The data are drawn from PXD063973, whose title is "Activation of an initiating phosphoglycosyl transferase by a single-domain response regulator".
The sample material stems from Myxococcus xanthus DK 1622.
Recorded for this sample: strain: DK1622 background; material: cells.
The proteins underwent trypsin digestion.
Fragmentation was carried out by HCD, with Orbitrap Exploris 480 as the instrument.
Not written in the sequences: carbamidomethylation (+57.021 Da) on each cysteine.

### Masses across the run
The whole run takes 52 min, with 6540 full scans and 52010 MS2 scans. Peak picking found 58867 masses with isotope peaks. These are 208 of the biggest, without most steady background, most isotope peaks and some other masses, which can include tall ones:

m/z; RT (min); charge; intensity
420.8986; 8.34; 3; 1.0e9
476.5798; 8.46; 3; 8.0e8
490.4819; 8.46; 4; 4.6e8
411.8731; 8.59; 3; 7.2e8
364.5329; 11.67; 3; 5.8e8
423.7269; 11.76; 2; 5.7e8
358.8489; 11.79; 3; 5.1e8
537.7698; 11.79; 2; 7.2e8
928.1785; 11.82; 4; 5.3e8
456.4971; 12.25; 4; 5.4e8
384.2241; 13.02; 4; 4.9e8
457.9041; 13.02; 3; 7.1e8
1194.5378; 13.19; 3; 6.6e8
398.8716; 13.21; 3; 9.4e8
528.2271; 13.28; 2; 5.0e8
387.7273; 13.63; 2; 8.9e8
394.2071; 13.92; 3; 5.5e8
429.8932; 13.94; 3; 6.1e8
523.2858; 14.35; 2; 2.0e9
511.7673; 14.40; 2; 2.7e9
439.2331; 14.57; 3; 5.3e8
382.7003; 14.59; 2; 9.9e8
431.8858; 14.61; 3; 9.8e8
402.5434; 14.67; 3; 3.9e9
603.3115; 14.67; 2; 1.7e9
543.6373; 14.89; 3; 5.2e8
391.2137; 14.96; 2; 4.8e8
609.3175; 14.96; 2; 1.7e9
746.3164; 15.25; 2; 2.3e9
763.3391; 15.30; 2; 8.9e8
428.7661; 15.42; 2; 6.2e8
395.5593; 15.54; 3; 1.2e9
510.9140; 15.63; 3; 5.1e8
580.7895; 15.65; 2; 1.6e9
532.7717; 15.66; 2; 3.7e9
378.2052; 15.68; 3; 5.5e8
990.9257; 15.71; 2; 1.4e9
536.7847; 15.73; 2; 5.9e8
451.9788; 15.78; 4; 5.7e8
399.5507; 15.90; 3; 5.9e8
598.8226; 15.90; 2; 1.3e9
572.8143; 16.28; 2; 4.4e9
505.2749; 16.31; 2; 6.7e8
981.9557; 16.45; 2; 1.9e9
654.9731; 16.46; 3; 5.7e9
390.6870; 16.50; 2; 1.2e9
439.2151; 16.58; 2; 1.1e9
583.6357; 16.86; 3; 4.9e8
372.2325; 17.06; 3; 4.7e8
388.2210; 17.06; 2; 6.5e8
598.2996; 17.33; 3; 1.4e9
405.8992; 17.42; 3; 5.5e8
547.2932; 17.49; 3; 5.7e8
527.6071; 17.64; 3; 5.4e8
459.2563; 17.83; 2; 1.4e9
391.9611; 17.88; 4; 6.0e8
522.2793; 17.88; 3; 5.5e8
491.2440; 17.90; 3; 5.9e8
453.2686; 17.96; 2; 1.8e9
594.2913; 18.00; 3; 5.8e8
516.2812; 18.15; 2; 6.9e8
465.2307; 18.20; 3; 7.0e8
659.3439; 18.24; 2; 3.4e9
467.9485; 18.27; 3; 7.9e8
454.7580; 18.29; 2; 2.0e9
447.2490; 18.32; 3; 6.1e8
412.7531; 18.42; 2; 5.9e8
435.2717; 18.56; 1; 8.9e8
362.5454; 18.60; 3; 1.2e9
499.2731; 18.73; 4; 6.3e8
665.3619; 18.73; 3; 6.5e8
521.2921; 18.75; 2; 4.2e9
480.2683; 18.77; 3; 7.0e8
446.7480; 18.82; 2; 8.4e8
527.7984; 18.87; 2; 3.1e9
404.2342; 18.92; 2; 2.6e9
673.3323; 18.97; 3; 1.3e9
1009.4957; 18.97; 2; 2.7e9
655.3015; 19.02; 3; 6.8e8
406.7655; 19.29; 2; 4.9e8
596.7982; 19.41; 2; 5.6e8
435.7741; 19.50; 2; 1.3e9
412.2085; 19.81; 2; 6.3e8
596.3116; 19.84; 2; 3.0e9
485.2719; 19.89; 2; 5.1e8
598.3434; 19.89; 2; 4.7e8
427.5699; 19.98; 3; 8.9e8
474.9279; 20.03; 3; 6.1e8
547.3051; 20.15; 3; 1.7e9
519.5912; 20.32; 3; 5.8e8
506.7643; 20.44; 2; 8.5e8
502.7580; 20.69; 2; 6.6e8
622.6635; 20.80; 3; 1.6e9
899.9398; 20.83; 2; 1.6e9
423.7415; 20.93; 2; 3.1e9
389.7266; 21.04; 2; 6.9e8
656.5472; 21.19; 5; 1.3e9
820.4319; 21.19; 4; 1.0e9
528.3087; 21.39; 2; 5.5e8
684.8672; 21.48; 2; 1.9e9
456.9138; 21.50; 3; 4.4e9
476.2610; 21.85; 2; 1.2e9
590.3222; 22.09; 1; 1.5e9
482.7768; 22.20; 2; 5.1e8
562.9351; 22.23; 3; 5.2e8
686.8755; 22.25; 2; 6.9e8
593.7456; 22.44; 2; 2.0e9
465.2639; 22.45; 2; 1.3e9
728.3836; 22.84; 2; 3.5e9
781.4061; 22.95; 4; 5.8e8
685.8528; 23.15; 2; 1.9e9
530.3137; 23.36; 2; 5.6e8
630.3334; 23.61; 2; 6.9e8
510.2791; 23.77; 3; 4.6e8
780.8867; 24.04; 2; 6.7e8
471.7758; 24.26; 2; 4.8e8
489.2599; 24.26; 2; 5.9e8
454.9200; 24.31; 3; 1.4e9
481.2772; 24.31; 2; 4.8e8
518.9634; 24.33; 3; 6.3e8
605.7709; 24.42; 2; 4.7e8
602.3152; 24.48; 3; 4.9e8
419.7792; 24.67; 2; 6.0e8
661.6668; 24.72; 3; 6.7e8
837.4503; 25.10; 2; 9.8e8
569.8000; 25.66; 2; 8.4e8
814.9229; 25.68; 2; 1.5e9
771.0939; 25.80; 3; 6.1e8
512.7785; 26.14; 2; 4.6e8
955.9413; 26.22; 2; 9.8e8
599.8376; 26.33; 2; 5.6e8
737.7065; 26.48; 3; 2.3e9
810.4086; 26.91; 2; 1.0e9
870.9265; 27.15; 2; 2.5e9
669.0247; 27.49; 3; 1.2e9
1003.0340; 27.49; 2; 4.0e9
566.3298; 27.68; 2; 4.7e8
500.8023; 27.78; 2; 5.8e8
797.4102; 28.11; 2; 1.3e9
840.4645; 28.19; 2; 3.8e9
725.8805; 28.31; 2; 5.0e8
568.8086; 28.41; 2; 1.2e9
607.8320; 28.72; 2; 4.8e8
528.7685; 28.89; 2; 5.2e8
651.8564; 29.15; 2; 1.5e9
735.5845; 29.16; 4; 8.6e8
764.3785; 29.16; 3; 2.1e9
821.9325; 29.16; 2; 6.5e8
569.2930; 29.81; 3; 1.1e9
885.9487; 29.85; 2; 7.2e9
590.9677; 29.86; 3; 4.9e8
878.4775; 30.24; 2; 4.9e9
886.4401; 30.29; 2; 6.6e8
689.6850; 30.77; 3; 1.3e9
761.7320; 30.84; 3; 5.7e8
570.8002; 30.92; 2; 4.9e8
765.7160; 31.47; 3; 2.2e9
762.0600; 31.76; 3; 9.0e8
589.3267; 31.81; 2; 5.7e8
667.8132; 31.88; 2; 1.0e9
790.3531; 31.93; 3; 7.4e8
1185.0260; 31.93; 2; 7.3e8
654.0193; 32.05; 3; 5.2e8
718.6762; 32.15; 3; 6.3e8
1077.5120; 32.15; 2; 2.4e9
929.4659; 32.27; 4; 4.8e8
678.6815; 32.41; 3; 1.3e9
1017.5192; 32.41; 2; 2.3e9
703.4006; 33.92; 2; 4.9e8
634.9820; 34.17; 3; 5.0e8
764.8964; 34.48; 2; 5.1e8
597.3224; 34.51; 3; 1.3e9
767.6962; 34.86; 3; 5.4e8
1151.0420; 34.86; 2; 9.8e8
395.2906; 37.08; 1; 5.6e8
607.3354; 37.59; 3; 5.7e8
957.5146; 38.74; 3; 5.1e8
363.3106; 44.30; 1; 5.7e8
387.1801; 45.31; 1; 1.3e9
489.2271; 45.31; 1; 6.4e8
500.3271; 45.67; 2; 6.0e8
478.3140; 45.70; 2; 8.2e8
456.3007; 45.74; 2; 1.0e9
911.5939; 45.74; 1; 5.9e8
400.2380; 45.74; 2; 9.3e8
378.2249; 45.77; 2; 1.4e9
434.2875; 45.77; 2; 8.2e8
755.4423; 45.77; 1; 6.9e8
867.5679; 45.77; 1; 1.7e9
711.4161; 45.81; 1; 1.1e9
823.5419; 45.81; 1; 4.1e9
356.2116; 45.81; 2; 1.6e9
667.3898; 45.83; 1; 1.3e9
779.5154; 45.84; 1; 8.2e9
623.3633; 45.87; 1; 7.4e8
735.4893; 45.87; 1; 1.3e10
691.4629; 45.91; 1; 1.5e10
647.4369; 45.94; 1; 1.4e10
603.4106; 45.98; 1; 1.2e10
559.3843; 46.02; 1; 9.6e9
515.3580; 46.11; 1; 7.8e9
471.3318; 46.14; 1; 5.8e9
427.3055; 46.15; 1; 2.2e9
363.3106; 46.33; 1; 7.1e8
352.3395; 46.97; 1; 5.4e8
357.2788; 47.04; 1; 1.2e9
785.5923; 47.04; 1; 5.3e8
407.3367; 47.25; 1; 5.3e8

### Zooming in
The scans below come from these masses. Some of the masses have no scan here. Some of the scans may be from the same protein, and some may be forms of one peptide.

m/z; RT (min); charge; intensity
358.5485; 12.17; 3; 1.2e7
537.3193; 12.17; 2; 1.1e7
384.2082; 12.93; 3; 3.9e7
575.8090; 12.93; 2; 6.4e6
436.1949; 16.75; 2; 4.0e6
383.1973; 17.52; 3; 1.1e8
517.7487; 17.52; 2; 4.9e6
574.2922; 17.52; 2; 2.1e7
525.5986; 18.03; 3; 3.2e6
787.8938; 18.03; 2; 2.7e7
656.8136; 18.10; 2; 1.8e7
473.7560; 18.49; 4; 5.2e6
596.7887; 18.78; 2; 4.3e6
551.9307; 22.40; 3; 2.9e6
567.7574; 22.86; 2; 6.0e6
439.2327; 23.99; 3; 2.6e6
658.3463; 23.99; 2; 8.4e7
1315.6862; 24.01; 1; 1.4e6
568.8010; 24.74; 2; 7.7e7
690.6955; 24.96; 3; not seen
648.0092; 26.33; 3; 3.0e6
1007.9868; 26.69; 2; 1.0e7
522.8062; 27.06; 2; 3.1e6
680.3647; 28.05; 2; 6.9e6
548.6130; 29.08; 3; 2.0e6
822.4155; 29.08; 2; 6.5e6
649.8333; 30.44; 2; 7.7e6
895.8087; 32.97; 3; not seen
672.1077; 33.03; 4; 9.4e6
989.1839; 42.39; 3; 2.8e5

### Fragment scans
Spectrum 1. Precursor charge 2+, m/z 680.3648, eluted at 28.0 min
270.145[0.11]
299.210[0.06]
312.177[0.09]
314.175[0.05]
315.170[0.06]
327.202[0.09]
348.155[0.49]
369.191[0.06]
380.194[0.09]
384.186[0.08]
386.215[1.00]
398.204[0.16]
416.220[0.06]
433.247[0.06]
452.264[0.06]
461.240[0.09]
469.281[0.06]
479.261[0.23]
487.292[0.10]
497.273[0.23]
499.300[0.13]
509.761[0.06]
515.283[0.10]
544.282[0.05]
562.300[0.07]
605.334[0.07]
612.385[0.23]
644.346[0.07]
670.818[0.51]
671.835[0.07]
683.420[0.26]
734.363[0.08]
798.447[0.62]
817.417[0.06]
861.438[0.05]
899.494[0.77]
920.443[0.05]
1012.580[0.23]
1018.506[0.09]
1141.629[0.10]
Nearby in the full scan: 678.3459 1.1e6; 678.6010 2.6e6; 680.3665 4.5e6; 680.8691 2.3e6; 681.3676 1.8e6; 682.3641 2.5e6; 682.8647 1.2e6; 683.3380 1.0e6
Interpreted peaks: 348.16 -> b3, 369.19 -> y4-NH3, 386.22 -> y4, 433.25 -> a4, 461.24 -> b4, 499.30 -> y5, 544.28 -> b5-H2O, 612.39 -> y6, 683.42 -> y7, 798.45 -> y8, 861.44 -> b8, 899.49 -> y9, 1012.58 -> y10, 1141.63 -> y11
Plausible peptides:
* FAELTN(deam)ALIPGGR | 0.99
From: Uncharacterized protein (MXAN_4293, Q1D4F5)

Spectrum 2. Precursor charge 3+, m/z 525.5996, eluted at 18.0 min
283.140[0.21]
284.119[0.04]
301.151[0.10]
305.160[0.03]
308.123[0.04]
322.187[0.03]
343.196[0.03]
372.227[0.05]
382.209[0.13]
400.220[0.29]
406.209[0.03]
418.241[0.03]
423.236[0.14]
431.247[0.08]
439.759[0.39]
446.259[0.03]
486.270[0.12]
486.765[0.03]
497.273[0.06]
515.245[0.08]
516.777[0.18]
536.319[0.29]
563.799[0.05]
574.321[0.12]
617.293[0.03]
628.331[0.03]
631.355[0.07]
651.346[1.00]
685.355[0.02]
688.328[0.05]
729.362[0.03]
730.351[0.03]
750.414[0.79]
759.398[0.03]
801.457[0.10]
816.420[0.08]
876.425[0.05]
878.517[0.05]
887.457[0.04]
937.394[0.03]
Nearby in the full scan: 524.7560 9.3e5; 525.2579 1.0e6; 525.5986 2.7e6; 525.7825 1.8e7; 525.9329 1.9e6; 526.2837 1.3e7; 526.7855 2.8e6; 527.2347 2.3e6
Interpreted peaks: 446.26 -> y4, 563.80 -> y13²⁺, 574.32 -> y6, 617.29 -> b6, 628.33 -> y14-H2O²⁺, 685.36 -> y7-NH3, 688.33 -> b7, 759.40 -> y8, 816.42 -> y9, 887.46 -> y10
Plausible peptides:
* ATEFPAAAGGQGAAEVK | 0.90
From: Electron transfer flavoprotein subunit alpha (etfA, Q1CZW7)
Further peaks fit a co-eluting peptide: GDKVDITFR, charge 2, m/z 525.78; its peaks: 301.15 -> b3, 322.19 -> y2, 400.22 -> b4, 423.24 -> y3, 515.25 -> b5, 536.32 -> y4, 651.35 -> y5, 750.41 -> y6

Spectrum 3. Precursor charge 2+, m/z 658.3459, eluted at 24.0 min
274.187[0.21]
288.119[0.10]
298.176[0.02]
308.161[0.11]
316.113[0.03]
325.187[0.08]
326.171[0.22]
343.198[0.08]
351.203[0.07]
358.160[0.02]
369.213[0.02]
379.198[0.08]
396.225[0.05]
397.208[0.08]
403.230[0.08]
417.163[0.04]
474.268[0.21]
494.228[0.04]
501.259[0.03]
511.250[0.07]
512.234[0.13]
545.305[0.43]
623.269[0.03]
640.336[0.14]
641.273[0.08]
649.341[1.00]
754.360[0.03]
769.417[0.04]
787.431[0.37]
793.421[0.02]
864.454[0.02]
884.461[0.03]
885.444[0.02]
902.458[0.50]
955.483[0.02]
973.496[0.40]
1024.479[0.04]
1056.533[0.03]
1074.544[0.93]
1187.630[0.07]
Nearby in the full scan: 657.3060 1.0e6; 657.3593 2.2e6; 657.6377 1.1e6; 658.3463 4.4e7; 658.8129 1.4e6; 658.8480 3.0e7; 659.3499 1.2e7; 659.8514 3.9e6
Interpreted peaks: 274.19 -> y2, 288.12 -> internal TAD, 316.11 -> internal ADE, 325.19 -> b3-H2O, 326.17 -> b3-NH3, 343.20 -> b3, 358.16 -> internal DEL, 396.23 -> b4-H2O, 397.21 -> b4-NH3, 403.23 -> y3, 417.16 -> internal TADE, 474.27 -> y4, 511.25 -> b5-H2O, 512.23 -> b5-NH3, 545.31 -> y5, 641.27 -> b6-NH3, 649.34 -> p-H2O²⁺, 754.36 -> b7-NH3, 769.42 -> y7-H2O, 787.43 -> y7, 902.46 -> y8, 955.48 -> y9-H2O, 973.50 -> y9, 1056.53 -> y10-H2O, 1074.54 -> y10, 1187.63 -> y11
Plausible peptides:
* QLTADELAAEVR | 0.99
From: GatB/Yqey domain protein (MXAN_5202, Q1D1W8)

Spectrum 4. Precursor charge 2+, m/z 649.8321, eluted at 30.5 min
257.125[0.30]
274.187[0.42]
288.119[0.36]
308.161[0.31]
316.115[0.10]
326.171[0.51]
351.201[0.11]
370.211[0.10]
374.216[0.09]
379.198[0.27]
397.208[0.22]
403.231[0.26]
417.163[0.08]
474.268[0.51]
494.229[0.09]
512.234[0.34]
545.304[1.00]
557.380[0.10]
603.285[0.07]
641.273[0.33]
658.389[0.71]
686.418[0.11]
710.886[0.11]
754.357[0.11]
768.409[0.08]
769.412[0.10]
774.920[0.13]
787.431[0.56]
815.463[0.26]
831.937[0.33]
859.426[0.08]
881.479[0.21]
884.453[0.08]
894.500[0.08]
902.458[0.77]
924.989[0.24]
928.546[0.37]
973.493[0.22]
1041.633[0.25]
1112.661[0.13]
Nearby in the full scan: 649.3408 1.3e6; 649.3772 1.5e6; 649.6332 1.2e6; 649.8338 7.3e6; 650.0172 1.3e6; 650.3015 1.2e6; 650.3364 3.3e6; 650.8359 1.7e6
Relative to scan 3, this peptide measures about 17.03 Da lighter. Recurring here: scan 3's y2, y3, y4, y5, y7, y8 and y9. Moved by the same mass: scan 3's b3 to 326.17.
Interpreted peaks: 274.19 -> y2, 288.12 -> internal TAD, 308.16 -> b3-H2O, 316.12 -> internal ADE, 326.17 -> b3, 379.20 -> b4-H2O, 397.21 -> b4, 403.23 -> y3, 417.16 -> internal TADE, 474.27 -> y4, 494.23 -> b5-H2O, 512.23 -> b5, 545.30 -> y5, 641.27 -> b6, 658.39 -> y6, 754.36 -> b7, 787.43 -> y7, 884.45 -> y8-H2O, 902.46 -> y8, 973.49 -> y9
Plausible peptides:
* (pyro)-QLTADELAAEVR | 0.99
From: GatB/Yqey domain protein (MXAN_5202, Q1D1W8)

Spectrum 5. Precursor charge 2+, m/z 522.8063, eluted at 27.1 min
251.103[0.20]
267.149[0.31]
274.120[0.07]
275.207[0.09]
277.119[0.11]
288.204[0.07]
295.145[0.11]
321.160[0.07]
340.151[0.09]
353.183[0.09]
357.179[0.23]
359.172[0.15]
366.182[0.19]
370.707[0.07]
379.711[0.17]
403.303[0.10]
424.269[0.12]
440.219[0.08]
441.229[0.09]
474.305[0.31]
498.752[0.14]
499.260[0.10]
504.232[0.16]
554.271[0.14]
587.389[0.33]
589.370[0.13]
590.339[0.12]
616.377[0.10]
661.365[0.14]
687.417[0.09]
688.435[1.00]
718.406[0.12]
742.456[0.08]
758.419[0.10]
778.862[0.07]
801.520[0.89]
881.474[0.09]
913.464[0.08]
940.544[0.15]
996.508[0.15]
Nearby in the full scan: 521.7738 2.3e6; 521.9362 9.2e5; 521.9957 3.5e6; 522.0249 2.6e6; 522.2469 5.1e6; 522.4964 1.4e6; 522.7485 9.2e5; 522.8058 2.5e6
Interpreted peaks: 288.20 -> y2, 340.15 -> b3-NH3, 357.18 -> b3, 440.22 -> b4-H2O, 474.31 -> y4, 587.39 -> y5, 688.44 -> y6, 801.52 -> y7
Plausible peptides:
* NELTLSVLR | 0.99
From: GatB/Yqey domain protein (MXAN_5202, Q1D1W8)

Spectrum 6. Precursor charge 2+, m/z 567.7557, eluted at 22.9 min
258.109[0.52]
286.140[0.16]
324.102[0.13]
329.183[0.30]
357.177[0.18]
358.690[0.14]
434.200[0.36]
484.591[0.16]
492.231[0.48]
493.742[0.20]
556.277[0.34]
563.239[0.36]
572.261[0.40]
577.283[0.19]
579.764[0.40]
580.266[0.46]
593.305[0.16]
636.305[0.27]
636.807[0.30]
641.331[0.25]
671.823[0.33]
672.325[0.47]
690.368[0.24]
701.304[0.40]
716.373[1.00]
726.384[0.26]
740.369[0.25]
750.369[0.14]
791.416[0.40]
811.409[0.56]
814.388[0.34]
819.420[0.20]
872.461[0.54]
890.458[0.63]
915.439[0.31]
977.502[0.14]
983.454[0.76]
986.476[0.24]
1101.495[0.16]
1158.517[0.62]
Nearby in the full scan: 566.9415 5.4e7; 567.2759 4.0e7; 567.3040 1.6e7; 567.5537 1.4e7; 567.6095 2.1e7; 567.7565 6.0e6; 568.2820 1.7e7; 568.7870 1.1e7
Interpreted peaks: 324.10 -> b2, 593.31 -> y5, 740.37 -> y6, 811.41 -> y7
Plausible peptides:
* YCAFSPSFR | 0.90
From: Serine--tRNA ligase (serS, Q1DAZ4)
Further peaks fit a co-eluting peptide: AEGVALGDATLEHMER, charge 3, m/z 566.94; its peaks: 258.11 -> b3, 357.18 -> b4, 572.26 -> y4, 701.30 -> y5, 814.39 -> y6, 915.44 -> y7, 986.48 -> y8, 1101.50 -> y9, 1158.52 -> y10

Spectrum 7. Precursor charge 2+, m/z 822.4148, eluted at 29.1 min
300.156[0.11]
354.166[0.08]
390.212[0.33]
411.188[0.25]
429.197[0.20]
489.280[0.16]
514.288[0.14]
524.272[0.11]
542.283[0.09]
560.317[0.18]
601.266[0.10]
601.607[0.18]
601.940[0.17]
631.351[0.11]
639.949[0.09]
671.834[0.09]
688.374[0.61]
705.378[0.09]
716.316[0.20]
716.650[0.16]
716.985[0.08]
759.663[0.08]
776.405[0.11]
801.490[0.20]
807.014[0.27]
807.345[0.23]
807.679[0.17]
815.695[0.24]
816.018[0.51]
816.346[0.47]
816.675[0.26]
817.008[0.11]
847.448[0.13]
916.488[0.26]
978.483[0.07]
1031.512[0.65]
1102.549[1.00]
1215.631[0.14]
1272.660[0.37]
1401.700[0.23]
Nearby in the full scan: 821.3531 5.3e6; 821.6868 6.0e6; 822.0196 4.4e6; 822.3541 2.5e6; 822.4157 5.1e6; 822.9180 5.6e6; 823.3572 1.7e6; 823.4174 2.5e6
Interpreted peaks: 300.16 -> internal IEG, 354.17 -> b3-H2O, 390.21 -> y4, 411.19 -> b4-H2O, 429.20 -> b4, 489.28 -> y5, 514.29 -> a5, 524.27 -> b5-H2O, 542.28 -> b5, 560.32 -> y6, 631.35 -> y7, 688.37 -> y8, 916.49 -> y10, 1031.51 -> y11, 1102.55 -> y12, 1215.63 -> y13, 1272.66 -> y14, 1401.70 -> y15
Plausible peptides:
* EIEGLADDLGAAVGASR | 0.99
From: Electron transfer flavoprotein subunit alpha (etfA, Q1CZW7)

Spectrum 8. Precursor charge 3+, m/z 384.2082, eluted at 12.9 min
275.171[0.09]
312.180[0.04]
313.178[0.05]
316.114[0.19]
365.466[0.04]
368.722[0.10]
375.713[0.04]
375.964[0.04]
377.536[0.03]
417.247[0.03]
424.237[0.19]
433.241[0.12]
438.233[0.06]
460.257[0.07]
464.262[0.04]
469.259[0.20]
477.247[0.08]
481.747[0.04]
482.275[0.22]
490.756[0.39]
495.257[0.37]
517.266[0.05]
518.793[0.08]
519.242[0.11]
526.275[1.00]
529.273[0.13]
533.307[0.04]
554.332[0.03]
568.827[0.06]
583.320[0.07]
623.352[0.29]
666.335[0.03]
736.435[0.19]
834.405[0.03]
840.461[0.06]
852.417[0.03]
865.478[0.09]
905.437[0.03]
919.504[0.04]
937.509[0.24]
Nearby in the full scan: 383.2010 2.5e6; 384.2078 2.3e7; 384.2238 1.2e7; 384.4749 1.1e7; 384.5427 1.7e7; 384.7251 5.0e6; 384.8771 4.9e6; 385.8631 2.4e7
Interpreted peaks: 275.17 -> y3, 312.18 -> y6²⁺, 316.11 -> internal ADE, 368.72 -> y7²⁺, 424.24 -> y8-H2O²⁺, 433.24 -> y8²⁺, 438.23 -> y4, 481.75 -> y9-H2O²⁺, 490.76 -> y9²⁺, 495.26 -> y5, 517.27 -> y10-H2O²⁺, 526.28 -> y10²⁺, 623.35 -> y6, 736.44 -> y7, 865.48 -> y8
Plausible peptides:
* VADELKGYGAK | 0.99
From: Electron transfer flavoprotein subunit alpha (etfA, Q1CZW7)
Further peaks fit a co-eluting peptide: GQVLAKPGSITPHTK, charge 4, m/z 384.22; its peaks: 482.28 -> y4, 583.32 -> y5, 840.46 -> y8, 937.51 -> y9

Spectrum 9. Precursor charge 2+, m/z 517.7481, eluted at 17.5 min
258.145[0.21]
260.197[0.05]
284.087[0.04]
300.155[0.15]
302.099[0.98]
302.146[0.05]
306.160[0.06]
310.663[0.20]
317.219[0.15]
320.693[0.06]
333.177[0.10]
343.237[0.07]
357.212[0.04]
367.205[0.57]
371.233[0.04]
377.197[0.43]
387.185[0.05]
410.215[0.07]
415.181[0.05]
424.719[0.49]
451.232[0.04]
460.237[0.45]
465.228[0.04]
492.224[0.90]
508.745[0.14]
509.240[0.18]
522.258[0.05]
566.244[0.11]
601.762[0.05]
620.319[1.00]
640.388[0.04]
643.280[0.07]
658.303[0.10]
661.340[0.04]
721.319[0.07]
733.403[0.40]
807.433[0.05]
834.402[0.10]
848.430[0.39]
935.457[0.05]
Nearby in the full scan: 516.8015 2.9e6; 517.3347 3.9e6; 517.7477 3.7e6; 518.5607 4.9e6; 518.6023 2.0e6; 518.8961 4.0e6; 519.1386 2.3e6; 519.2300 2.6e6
Interpreted peaks: 284.09 -> b3-H2O, 300.16 -> internal ADL, 302.10 -> b3, 306.16 -> y2, 310.66 -> y5²⁺, 357.21 -> internal DLK, 367.21 -> y6²⁺, 377.20 -> y3, 387.19 -> a4, 415.18 -> b4, 424.72 -> y7²⁺, 451.23 -> y8-H2O²⁺, 460.24 -> y8²⁺, 492.22 -> y4, 508.75 -> p-H2O²⁺, 509.24 -> p-NH3²⁺, 620.32 -> y5, 658.30 -> b6, 733.40 -> y6, 848.43 -> y7
Plausible peptides:
* DADLKDAMR | 0.99
From: GatB/Yqey domain protein (MXAN_5202, Q1D1W8)

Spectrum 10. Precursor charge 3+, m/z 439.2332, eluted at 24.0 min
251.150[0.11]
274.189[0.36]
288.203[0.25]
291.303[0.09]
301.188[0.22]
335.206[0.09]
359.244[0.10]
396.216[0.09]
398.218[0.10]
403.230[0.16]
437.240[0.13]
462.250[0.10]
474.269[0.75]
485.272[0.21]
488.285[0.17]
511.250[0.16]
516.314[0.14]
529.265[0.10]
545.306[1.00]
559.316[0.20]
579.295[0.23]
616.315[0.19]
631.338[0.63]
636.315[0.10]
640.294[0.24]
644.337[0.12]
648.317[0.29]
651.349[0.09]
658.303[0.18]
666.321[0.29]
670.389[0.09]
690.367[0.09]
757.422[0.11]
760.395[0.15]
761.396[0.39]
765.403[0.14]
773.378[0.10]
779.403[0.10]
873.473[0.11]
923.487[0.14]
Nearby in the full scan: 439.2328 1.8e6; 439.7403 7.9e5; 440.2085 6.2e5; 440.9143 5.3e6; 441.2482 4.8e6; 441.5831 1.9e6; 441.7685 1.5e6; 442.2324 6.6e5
Same neutral mass as scan 3, in a different charge state and at about the same time. Recurring here: that scan's y2, y3, y4 and y5.
Interpreted peaks: 274.19 -> y2, 403.23 -> y3, 474.27 -> y4, 511.25 -> b5-H2O, 529.27 -> b5, 545.31 -> y5, 640.29 -> b6-H2O, 658.30 -> b6
Plausible peptides:
* QLTADELAAEVR | 0.99
From: GatB/Yqey domain protein (MXAN_5202, Q1D1W8)
Further peaks fit a co-eluting peptide: SADRLTLAELAR, charge 3, m/z 439.25; its peaks: 359.24 -> y3, 488.29 -> y4, 644.34 -> b6, 757.42 -> b7

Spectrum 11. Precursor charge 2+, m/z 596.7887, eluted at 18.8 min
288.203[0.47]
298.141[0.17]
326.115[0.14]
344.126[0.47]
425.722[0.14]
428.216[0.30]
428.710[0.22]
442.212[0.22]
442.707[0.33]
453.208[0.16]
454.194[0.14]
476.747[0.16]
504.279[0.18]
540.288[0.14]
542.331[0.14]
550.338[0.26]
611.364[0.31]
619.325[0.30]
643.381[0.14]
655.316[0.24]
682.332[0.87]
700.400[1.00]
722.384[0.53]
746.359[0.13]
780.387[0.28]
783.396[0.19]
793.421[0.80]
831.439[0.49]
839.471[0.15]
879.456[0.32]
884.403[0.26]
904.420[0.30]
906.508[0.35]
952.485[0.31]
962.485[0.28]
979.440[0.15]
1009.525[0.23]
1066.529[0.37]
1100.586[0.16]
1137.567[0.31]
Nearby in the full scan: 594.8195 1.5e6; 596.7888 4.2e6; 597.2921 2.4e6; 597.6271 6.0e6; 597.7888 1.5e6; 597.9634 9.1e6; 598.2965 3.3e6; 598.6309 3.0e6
Interpreted peaks: 344.13 -> b3-H2O, 542.33 -> y5, 643.38 -> y6, 700.40 -> y7, 831.44 -> y8, 962.49 -> y9
Plausible peptides:
* ETMMGTGQLPK | 0.99
From: Serine--tRNA ligase (serS, Q1DAZ4)
Further peaks fit a co-eluting peptide: LANGAPEAGGPSLDDIHR, charge 3, m/z 597.30; its peaks: 540.29 -> y4, 655.32 -> y5, 952.49 -> y8, 1066.53 -> y10, 1137.57 -> y11

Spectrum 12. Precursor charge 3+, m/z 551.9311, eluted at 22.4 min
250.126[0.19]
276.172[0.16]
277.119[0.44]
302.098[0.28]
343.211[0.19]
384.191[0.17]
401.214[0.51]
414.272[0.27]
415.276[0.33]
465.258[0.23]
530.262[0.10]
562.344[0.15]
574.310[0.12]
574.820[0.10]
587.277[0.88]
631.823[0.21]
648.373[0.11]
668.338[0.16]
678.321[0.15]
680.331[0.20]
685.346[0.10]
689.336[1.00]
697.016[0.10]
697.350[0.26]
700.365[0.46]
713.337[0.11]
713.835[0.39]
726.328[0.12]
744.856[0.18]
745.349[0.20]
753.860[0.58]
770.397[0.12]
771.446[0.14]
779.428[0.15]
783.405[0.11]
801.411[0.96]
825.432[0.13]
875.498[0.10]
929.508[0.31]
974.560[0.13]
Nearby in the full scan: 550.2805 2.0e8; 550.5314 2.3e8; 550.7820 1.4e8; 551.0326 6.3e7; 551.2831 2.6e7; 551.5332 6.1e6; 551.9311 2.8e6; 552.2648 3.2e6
Interpreted peaks: 276.17 -> internal FK, 277.12 -> b2, 302.10 -> internal DDA, 384.19 -> y3-NH3, 401.21 -> y3, 465.26 -> y8²⁺, 530.26 -> y4, 574.31 -> y10²⁺, 587.28 -> y5, 631.82 -> y11²⁺, 680.33 -> y12-H2O²⁺, 689.34 -> y12²⁺, 700.37 -> y6, 744.86 -> y13-H2O²⁺, 745.35 -> y13-NH3²⁺, 753.86 -> y13²⁺, 783.41 -> y7-H2O, 801.41 -> y7, 929.51 -> y8
Plausible peptides:
* FEDDAFKTLGEPER | 0.99
From: Serine--tRNA ligase (serS, Q1DAZ4)

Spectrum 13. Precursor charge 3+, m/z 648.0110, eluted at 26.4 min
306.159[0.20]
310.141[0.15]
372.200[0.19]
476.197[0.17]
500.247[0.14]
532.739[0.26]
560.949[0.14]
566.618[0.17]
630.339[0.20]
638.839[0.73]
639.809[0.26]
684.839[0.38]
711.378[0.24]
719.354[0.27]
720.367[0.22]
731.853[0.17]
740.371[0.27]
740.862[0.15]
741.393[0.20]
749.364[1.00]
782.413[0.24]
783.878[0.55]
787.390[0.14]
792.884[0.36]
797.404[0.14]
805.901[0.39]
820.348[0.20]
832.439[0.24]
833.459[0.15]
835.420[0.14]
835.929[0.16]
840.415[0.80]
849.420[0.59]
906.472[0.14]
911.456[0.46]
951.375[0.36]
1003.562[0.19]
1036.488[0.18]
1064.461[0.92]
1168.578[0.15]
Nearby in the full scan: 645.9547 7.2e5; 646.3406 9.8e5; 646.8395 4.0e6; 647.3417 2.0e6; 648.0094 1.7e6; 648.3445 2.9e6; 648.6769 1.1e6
Interpreted peaks: 372.20 -> b4, 684.84 -> b13²⁺, 711.38 -> b7, 749.36 -> b14²⁺, 782.41 -> b8, 805.90 -> b15²⁺, 840.42 -> b16-H2O²⁺, 849.42 -> b16²⁺, 911.46 -> b9
Plausible peptides:
* TGGRPELAEKEEAEISIL | 0.99
From: GatB/Yqey domain protein (MXAN_5202, Q1D1W8)

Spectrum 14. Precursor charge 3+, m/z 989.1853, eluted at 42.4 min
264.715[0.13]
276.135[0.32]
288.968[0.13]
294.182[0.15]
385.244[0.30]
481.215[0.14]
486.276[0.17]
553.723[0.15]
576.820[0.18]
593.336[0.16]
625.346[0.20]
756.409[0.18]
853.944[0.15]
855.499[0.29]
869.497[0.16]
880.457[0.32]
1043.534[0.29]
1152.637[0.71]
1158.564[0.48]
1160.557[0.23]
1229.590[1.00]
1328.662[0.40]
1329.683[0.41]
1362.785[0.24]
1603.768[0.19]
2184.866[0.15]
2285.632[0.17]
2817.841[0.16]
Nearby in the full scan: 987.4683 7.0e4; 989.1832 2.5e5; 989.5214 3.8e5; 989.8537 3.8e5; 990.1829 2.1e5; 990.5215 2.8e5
Interpreted peaks: 276.14 -> internal FQ, 294.18 -> y2, 385.24 -> b4, 486.28 -> internal PIFQ, 576.82 -> b11²⁺, 593.34 -> y5, 625.35 -> b12²⁺, 855.50 -> b8, 880.46 -> y8, 1043.53 -> y9, 1152.64 -> b11, 1158.56 -> y10, 1229.59 -> y11, 1328.66 -> y12, 1362.79 -> b13, 1603.77 -> y14
Plausible peptides:
* TIVAINKDPEAPIFQVADYGMVADLFK | 0.90
From: Electron transfer flavoprotein subunit alpha (etfA, Q1CZW7)

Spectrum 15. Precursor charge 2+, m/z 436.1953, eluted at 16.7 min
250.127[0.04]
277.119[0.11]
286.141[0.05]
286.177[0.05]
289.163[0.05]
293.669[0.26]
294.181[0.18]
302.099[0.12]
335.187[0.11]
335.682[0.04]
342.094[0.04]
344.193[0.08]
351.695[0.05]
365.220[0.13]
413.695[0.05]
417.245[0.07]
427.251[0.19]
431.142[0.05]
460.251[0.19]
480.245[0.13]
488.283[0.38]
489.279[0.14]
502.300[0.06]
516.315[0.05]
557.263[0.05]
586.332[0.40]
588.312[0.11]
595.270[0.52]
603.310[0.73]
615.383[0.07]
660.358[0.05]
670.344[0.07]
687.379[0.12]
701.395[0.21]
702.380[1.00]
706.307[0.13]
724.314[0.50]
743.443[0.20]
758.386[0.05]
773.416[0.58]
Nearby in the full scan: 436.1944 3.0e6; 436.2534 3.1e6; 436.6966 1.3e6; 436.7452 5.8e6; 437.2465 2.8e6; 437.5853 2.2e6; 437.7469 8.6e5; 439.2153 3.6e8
Interpreted peaks: 277.12 -> b2, 294.18 -> y2, 302.10 -> internal DDA, 365.22 -> y3, 431.14 -> internal EDDA, 480.25 -> y4, 595.27 -> y5, 706.31 -> y6-H2O, 724.31 -> y6
Plausible peptides:
* FEDDAFK | 0.99
From: Serine--tRNA ligase (serS, Q1DAZ4)
Further peaks fit a co-eluting peptide: VAVDALER, charge 2, m/z 436.75; its peaks: 417.25 -> y3, 488.28 -> y4, 603.31 -> y5, 702.38 -> y6, 773.42 -> y7

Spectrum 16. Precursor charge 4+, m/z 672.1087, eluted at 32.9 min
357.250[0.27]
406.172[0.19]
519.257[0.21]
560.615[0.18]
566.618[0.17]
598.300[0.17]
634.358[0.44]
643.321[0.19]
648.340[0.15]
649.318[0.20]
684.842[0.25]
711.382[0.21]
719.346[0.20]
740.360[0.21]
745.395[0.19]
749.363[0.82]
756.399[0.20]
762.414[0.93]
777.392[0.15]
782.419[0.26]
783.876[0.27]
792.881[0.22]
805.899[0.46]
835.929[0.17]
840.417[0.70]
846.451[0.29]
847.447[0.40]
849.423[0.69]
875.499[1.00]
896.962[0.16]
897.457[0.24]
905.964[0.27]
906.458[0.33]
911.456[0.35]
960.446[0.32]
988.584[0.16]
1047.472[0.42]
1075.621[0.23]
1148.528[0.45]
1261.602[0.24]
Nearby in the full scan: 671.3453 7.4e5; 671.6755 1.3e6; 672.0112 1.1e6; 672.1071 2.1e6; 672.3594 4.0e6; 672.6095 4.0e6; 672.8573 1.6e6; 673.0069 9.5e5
Against scan 13, this peptide measures about 743.39 Da heavier. The peaks in common include that scan's b7, b8, b9, b13²⁺, b14²⁺, b15²⁺ and b16²⁺.
Interpreted peaks: 357.25 -> y3, 406.17 -> internal QNY, 519.26 -> internal LQNY, 566.62 -> b16³⁺, 598.30 -> b6, 634.36 -> y5, 649.32 -> b12²⁺, 684.84 -> b13²⁺, 711.38 -> b7, 740.36 -> b14-H2O²⁺, 745.40 -> y6-NH3, 749.36 -> b14²⁺, 762.41 -> y6, 782.42 -> b8, 805.90 -> b15²⁺, 840.42 -> b16-H2O²⁺, 849.42 -> b16²⁺, 875.50 -> y7, 896.96 -> b17-H2O²⁺, 897.46 -> b17-NH3²⁺, 905.96 -> b17²⁺, 906.46 -> b17²⁺ isotope, 911.46 -> b9, 988.58 -> y8, 1075.62 -> y9
Plausible peptides:
* TGGRPELAEKEEAEISILQNYLPK | 0.99
From: GatB/Yqey domain protein (MXAN_5202, Q1D1W8)

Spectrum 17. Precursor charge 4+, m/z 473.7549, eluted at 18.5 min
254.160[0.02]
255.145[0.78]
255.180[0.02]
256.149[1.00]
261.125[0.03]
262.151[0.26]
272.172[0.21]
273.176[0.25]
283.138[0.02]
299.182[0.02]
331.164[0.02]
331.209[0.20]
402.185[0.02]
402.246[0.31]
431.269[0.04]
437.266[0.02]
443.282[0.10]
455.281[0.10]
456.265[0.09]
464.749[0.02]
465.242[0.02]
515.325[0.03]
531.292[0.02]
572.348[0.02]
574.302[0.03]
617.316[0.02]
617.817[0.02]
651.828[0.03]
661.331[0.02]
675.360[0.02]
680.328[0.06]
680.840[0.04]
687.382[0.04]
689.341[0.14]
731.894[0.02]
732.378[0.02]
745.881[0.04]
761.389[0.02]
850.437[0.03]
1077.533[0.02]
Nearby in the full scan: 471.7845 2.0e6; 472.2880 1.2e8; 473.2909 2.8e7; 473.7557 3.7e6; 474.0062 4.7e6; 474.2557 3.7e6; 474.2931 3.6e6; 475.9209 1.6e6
Interpreted peaks: 283.14 -> b3-H2O, 331.21 -> y3, 402.25 -> y4, 515.33 -> y5, 531.29 -> b10²⁺, 572.35 -> y6, 617.32 -> b12²⁺, 617.82 -> b12²⁺ isotope, 651.83 -> b13-H2O²⁺, 675.36 -> y14-NH3²⁺, 680.33 -> b14-H2O²⁺, 680.84 -> b14-NH3²⁺, 689.34 -> b14²⁺, 745.88 -> b15²⁺, 850.44 -> b18-H2O²⁺
Plausible peptides:
* GDKPQLAHTLN(deam)GSGLAVGR | 0.85
From: Serine--tRNA ligase (serS, Q1DAZ4)

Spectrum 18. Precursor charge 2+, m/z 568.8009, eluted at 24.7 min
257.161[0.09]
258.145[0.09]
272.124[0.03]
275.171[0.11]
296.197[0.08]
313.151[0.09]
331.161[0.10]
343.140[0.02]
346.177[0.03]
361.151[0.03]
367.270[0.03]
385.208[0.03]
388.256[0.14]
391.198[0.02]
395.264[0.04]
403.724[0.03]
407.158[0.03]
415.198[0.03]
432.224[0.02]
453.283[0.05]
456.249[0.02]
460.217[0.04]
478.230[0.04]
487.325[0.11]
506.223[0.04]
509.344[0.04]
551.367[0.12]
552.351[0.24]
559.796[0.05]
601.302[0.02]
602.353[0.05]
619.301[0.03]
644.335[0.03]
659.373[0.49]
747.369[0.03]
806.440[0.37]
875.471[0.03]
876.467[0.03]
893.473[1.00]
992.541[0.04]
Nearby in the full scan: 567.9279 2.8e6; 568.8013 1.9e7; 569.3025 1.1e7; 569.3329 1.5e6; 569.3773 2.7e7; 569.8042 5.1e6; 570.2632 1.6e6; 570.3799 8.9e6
Interpreted peaks: 257.16 -> y2-H2O, 258.15 -> y2-NH3, 272.12 -> internal GDV, 275.17 -> y2, 313.15 -> b4-H2O, 331.16 -> b4, 385.21 -> internal GDVL, 388.26 -> y3, 391.20 -> internal GVSF, 403.72 -> y7²⁺, 407.16 -> internal SFGD, 456.25 -> internal DVLQ, 460.22 -> b5-H2O, 478.23 -> b5, 487.33 -> y4, 559.80 -> p-H2O²⁺, 602.35 -> y5, 659.37 -> y6, 806.44 -> y7, 875.47 -> y8-H2O, 876.47 -> y8-H2O isotope, 893.47 -> y8, 992.54 -> y9
Plausible peptides:
* SGVSFGDVLQK | 0.65
* SGVSFGDVIQK | 0.30
From: Uncharacterized protein (MXAN_4293, Q1D4F5)

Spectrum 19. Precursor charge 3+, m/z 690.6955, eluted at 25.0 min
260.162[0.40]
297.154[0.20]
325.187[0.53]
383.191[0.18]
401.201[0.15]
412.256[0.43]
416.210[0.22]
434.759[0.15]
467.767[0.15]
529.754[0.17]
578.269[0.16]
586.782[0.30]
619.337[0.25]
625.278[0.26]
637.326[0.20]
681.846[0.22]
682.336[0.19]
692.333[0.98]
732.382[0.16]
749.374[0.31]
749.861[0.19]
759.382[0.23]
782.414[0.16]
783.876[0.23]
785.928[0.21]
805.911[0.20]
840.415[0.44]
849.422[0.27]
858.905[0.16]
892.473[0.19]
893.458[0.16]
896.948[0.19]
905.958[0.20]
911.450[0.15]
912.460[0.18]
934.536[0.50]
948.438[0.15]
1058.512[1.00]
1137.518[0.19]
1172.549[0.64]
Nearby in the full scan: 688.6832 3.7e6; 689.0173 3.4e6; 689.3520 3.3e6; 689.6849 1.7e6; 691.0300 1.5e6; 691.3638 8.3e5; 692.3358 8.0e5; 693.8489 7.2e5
Compared with scan 13, this peptide measures about 128.05 Da heavier. Recurring here: that scan's b8, b9, b14²⁺, b15²⁺ and b16²⁺.
Interpreted peaks: 260.16 -> y2, 383.19 -> b8-NH3²⁺, 401.20 -> internal AEIS, 749.37 -> b14²⁺, 782.41 -> b8, 805.91 -> b15²⁺, 840.42 -> b16-H2O²⁺, 849.42 -> b16²⁺, 893.46 -> b9-H2O, 896.95 -> b17-H2O²⁺, 905.96 -> b17²⁺, 911.45 -> b9
Plausible peptides:
* TGGRPELAEKEEAEISILQ | 0.85
From: GatB/Yqey domain protein (MXAN_5202, Q1D1W8)

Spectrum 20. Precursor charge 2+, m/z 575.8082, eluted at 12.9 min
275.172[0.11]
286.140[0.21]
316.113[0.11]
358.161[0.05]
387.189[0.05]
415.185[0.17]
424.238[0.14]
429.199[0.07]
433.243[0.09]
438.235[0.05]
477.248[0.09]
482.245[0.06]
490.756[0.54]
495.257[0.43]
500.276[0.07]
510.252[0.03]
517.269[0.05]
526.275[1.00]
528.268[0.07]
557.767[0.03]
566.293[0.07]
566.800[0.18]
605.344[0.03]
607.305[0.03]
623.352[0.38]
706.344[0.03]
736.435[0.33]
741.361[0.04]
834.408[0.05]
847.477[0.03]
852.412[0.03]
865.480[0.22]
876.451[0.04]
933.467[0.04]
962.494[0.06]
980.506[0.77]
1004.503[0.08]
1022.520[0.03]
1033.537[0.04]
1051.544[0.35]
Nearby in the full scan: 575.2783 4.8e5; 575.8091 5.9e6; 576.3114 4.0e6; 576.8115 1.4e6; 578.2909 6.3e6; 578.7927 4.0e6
Same neutral mass as scan 8, in a different charge state and at about the same time. The peaks in common include scan 8's y4, y5, y6, y7, y8, y8²⁺, y9²⁺ and y10²⁺.
Interpreted peaks: 275.17 -> y3, 286.14 -> b3, 316.11 -> internal ADE, 358.16 -> internal DEL, 387.19 -> a4, 415.19 -> b4, 424.24 -> y8-H2O²⁺, 429.20 -> internal ADEL, 433.24 -> y8²⁺, 438.24 -> y4, 482.25 -> y9-NH3²⁺, 490.76 -> y9²⁺, 495.26 -> y5, 500.28 -> a5, 510.25 -> b5-H2O, 517.27 -> y10-H2O²⁺, 526.28 -> y10²⁺, 528.27 -> b5, 566.80 -> p-H2O²⁺, 623.35 -> y6, 736.44 -> y7, 865.48 -> y8, 876.45 -> b8, 933.47 -> b9, 962.49 -> y9-H2O, 980.51 -> y9, 1004.50 -> b10, 1033.54 -> y10-H2O, 1051.54 -> y10
Plausible peptides:
* VADELKGYGAK | 0.99
From: Electron transfer flavoprotein subunit alpha (etfA, Q1CZW7)

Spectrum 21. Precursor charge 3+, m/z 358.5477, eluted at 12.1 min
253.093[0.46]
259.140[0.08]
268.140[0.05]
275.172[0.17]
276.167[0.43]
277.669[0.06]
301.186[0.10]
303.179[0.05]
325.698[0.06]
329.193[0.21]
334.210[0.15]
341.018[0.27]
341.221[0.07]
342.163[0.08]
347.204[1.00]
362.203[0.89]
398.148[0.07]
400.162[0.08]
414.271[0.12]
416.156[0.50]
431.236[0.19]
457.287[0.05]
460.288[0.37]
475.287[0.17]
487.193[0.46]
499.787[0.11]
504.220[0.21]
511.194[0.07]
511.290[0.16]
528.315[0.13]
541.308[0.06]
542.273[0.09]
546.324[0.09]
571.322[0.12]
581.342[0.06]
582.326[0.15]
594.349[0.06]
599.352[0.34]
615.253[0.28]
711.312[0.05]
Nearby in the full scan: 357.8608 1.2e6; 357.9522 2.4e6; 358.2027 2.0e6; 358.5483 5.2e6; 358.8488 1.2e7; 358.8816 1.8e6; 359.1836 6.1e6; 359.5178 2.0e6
Interpreted peaks: 275.17 -> y3, 301.19 -> b3, 362.20 -> y4, 414.27 -> b4, 475.29 -> y5, 511.29 -> b5-NH3, 528.32 -> b5, 546.32 -> y6, 581.34 -> b6-H2O, 582.33 -> b6-NH3, 599.35 -> b6
Plausible peptides:
* KATLNAISAGK | 0.99
From: Electron transfer flavoprotein subunit alpha (etfA, Q1CZW7)
Further peaks fit a co-eluting peptide: DHYAQLATR, charge 3, m/z 358.85; its peaks: 253.09 -> b2, 276.17 -> y2, 347.20 -> y3, 416.16 -> b3, 460.29 -> y4, 487.19 -> b4, 615.25 -> b5

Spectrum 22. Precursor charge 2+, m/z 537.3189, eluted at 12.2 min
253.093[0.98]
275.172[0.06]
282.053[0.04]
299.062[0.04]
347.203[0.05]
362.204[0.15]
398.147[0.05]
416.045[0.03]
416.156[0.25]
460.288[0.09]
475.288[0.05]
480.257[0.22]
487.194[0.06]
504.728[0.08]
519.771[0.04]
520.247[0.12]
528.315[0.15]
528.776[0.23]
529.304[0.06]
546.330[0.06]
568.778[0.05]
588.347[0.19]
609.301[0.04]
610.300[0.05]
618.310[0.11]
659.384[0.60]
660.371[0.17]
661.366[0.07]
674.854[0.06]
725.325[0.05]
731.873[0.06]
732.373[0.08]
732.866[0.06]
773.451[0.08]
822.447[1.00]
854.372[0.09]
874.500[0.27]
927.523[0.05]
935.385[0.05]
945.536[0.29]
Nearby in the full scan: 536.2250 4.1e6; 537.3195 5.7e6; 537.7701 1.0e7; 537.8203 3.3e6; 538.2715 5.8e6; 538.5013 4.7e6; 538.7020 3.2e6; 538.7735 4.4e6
Same neutral mass as scan 21, at another charge and at about the same time. Recurring here: scan 21's b5, y3, y4, y5 and y6.
Interpreted peaks: 275.17 -> y3, 362.20 -> y4, 475.29 -> y5, 528.32 -> b5, 529.30 -> y6-NH3, 546.33 -> y6, 660.37 -> y7, 773.45 -> y8, 874.50 -> y9, 927.52 -> b10, 945.54 -> y10
Plausible peptides:
* KATLNAISAGK | 0.99
From: Electron transfer flavoprotein subunit alpha (etfA, Q1CZW7)
Further peaks fit a co-eluting peptide: DHYAQLATR, charge 2, m/z 537.77; its peaks: 253.09 -> b2, 347.20 -> y3, 416.16 -> b3, 460.29 -> y4, 487.19 -> b4, 588.35 -> y5, 659.38 -> y6, 822.45 -> y7

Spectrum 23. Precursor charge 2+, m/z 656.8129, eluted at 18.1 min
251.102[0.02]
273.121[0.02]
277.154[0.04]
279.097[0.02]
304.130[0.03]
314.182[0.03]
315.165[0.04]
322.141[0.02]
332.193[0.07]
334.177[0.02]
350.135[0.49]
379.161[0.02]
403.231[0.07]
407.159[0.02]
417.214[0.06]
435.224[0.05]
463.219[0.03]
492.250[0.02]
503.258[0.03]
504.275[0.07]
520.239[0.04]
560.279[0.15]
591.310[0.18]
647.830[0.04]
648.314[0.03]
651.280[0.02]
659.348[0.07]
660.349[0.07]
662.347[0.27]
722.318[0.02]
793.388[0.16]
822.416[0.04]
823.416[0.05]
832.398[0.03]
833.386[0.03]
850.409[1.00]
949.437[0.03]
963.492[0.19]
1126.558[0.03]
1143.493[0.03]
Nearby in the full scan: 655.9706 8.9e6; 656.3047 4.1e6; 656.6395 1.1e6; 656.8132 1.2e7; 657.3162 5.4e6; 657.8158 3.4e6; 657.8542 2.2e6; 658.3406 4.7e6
Interpreted peaks: 251.10 -> internal DY-CO, 277.15 -> internal YI, 279.10 -> internal DY, 314.18 -> y3-H2O, 315.17 -> y3-NH3, 322.14 -> a3, 332.19 -> y3, 334.18 -> internal YIG, 350.14 -> b3, 403.23 -> y4, 435.22 -> a4, 463.22 -> b4, 504.28 -> y5, 520.24 -> b5, 591.31 -> y6, 651.28 -> b6, 662.35 -> y7, 722.32 -> b7, 793.39 -> y8, 832.40 -> y9-H2O, 833.39 -> y9-NH3, 850.41 -> y9, 963.49 -> y10, 1126.56 -> y11
Plausible peptides:
* ADYIGMASTAQGK | 0.99
From: Electron transfer flavoprotein subunit alpha (etfA, Q1CZW7)

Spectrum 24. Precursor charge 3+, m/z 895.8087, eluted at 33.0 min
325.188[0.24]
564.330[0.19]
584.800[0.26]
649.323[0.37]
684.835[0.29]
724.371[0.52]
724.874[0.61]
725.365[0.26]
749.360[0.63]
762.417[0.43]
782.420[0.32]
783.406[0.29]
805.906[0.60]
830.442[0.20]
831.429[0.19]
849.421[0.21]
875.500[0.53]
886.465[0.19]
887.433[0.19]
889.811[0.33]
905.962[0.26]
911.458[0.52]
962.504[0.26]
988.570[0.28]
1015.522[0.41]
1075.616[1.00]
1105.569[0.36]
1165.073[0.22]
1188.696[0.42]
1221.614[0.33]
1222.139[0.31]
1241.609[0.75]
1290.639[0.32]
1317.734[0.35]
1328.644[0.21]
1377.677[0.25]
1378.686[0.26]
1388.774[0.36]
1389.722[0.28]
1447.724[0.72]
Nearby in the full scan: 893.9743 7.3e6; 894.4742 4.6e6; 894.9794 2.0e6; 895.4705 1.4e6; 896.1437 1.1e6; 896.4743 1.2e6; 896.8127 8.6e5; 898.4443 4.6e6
Same neutral mass as scan 16, at another charge and at about the same time. The peaks in common include that scan's b14²⁺, b15²⁺, b16²⁺, b17²⁺, y6, y7, y8 and y9.
Interpreted peaks: 584.80 -> b11²⁺, 649.32 -> b12²⁺, 684.84 -> b13²⁺, 749.36 -> b14²⁺, 762.42 -> y6, 782.42 -> b8, 805.91 -> b15²⁺, 849.42 -> b16²⁺, 875.50 -> y7, 889.81 -> p-H2O³⁺, 905.96 -> b17²⁺, 911.46 -> b9, 962.50 -> b18²⁺, 988.57 -> y8, 1075.62 -> y9, 1165.07 -> b21²⁺, 1188.70 -> y10, 1221.61 -> b22²⁺, 1317.73 -> y11, 1388.77 -> y12
Plausible peptides:
* TGGRPELAEKEEAEISILQNYLPK | 0.99
From: GatB/Yqey domain protein (MXAN_5202, Q1D1W8)

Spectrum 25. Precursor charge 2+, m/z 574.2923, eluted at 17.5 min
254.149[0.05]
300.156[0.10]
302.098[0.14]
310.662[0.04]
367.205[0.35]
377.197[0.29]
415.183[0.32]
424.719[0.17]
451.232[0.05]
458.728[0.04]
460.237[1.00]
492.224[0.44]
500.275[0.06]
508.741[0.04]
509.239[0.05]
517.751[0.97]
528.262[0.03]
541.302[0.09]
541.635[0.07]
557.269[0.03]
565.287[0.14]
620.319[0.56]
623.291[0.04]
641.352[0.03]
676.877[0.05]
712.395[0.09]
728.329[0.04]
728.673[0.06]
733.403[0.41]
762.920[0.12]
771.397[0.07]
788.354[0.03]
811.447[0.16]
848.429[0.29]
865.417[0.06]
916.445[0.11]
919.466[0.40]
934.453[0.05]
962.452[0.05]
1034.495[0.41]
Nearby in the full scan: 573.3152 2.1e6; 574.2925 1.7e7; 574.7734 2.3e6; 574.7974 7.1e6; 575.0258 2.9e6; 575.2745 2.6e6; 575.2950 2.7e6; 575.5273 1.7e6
Relative to scan 9, this peptide measures about 113.09 Da heavier. The two peak together, so the shorter may have broken off the longer in the ion source. The peaks in common include scan 9's y4, y5, y5²⁺, y6, y6²⁺, y7, y7²⁺ and y8²⁺. Moved by the same mass: scan 9's b3 to 415.18 (b4 here), b4 to 528.26 (b5 here).
Interpreted peaks: 300.16 -> b3, 302.10 -> internal DAD, 310.66 -> y5²⁺, 367.21 -> y6²⁺, 377.20 -> y3, 415.18 -> b4, 424.72 -> y7²⁺, 451.23 -> y8-H2O²⁺, 460.24 -> y8²⁺, 492.22 -> y4, 500.28 -> a5, 508.74 -> y9-H2O²⁺, 509.24 -> y9-NH3²⁺, 517.75 -> y9²⁺, 528.26 -> b5, 565.29 -> p-H2O²⁺, 620.32 -> y5, 733.40 -> y6, 848.43 -> y7, 919.47 -> y8, 1034.50 -> y9
Plausible peptides:
* IDADLKDAMR | 0.99
From: GatB/Yqey domain protein (MXAN_5202, Q1D1W8)

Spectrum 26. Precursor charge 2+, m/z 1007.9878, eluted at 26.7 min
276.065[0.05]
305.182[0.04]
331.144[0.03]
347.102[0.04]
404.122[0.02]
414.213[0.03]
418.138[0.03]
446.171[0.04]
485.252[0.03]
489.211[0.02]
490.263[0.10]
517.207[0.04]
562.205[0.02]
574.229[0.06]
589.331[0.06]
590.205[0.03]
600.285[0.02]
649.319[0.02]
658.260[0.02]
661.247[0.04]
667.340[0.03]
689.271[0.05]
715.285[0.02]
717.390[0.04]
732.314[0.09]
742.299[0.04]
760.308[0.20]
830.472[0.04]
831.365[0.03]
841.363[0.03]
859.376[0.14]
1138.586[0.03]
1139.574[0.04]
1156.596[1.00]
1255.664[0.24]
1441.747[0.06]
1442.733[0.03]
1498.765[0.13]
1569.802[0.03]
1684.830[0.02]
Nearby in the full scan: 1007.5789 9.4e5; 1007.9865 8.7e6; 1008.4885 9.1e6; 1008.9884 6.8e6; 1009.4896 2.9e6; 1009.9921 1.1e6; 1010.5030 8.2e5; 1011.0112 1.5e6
Interpreted peaks: 276.07 -> internal CD, 305.18 -> y3, 331.14 -> b3, 347.10 -> internal CDA, 404.12 -> internal CDAG, 414.21 -> internal AGWV, 446.17 -> b4, 489.21 -> a5, 490.26 -> y5, 517.21 -> b5, 574.23 -> b6, 589.33 -> y6, 667.34 -> internal PNDLQV, 717.39 -> y7, 732.31 -> a7, 742.30 -> b7-H2O, 760.31 -> b7, 830.47 -> y8, 841.36 -> b8-H2O, 859.38 -> b8, 1138.59 -> y11-H2O, 1139.57 -> y11-NH3, 1156.60 -> y11, 1255.66 -> y12, 1441.75 -> y13, 1498.77 -> y14, 1569.80 -> y15, 1684.83 -> y16
Plausible peptides:
* AVCDAGWVPNDLQVGQTGK | 0.99
From: Electron transfer flavoprotein subunit alpha (etfA, Q1CZW7)

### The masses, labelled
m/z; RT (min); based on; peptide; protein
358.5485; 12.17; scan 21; KATLNAISAGK; etfA
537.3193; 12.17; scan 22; KATLNAISAGK; etfA
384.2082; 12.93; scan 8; VADELKGYGAK; etfA
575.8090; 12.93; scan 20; VADELKGYGAK; etfA
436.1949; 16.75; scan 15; FEDDAFK; serS
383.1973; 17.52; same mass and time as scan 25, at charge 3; IDADLKDAMR; GatB/Yqey domain protein (Q1D1W8)
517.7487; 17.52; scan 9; DADLKDAMR; GatB/Yqey domain protein (Q1D1W8)
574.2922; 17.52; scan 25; IDADLKDAMR; GatB/Yqey domain protein (Q1D1W8)
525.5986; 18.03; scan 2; ATEFPAAAGGQGAAEVK; etfA
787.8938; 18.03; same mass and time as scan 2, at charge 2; ATEFPAAAGGQGAAEVK; etfA
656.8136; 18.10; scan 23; ADYIGMASTAQGK; etfA
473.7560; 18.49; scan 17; GDKPQLAHTLN(deam)GSGLAVGR; serS
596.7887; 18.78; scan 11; ETMMGTGQLPK; serS
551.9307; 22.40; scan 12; FEDDAFKTLGEPER; serS
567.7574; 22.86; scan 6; YCAFSPSFR; serS
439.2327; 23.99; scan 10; QLTADELAAEVR; GatB/Yqey domain protein (Q1D1W8)
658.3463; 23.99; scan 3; QLTADELAAEVR; GatB/Yqey domain protein (Q1D1W8)
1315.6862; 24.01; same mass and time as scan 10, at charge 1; QLTADELAAEVR; GatB/Yqey domain protein (Q1D1W8)
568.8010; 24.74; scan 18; SGVSFGDVLQK (I or L uncertain); Uncharacterized protein (Q1D4F5)
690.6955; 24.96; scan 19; TGGRPELAEKEEAEISILQ; GatB/Yqey domain protein (Q1D1W8)
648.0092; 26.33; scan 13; TGGRPELAEKEEAEISIL; GatB/Yqey domain protein (Q1D1W8)
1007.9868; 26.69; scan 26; AVCDAGWVPNDLQVGQTGK; etfA
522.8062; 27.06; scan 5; NELTLSVLR; GatB/Yqey domain protein (Q1D1W8)
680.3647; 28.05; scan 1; FAELTN(deam)ALIPGGR; Uncharacterized protein (Q1D4F5)
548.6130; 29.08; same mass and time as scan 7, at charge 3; EIEGLADDLGAAVGASR; etfA
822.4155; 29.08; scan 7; EIEGLADDLGAAVGASR; etfA
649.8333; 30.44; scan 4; (pyro)-QLTADELAAEVR; GatB/Yqey domain protein (Q1D1W8)
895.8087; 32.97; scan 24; TGGRPELAEKEEAEISILQNYLPK; GatB/Yqey domain protein (Q1D1W8)
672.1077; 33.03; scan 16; TGGRPELAEKEEAEISILQNYLPK; GatB/Yqey domain protein (Q1D1W8)
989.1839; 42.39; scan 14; TIVAINKDPEAPIFQVADYGMVADLFK; etfA

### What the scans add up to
- Scans 1 and 18: 2 peptides of Uncharacterized protein (MXAN_4293, Q1D4F5). These scans cover residues 24-36 and 90-100 of its 157 residues.
- Scans 2, 7, 8, 14, 20, 21, 22, 23 and 26: 7 peptides of Electron transfer flavoprotein subunit alpha (etfA, Q1CZW7). These scans cover residues 18-28, 50-60, 91-103, 159-175, 220-255 and 282-308 of its 321 residues.
- Scans 3, 4, 5, 9, 10, 13, 16, 19, 24 and 25: 7 peptides of GatB/Yqey domain protein (MXAN_5202, Q1D1W8). These scans cover residues 31-40, 43-51 and 94-129 of its 175 residues.
- Scans 6, 11, 12, 15 and 17: 5 peptides of Serine--tRNA ligase (serS, Q1DAZ4). These scans cover residues 202-226, 254-262 and 373-391 of its 426 residues.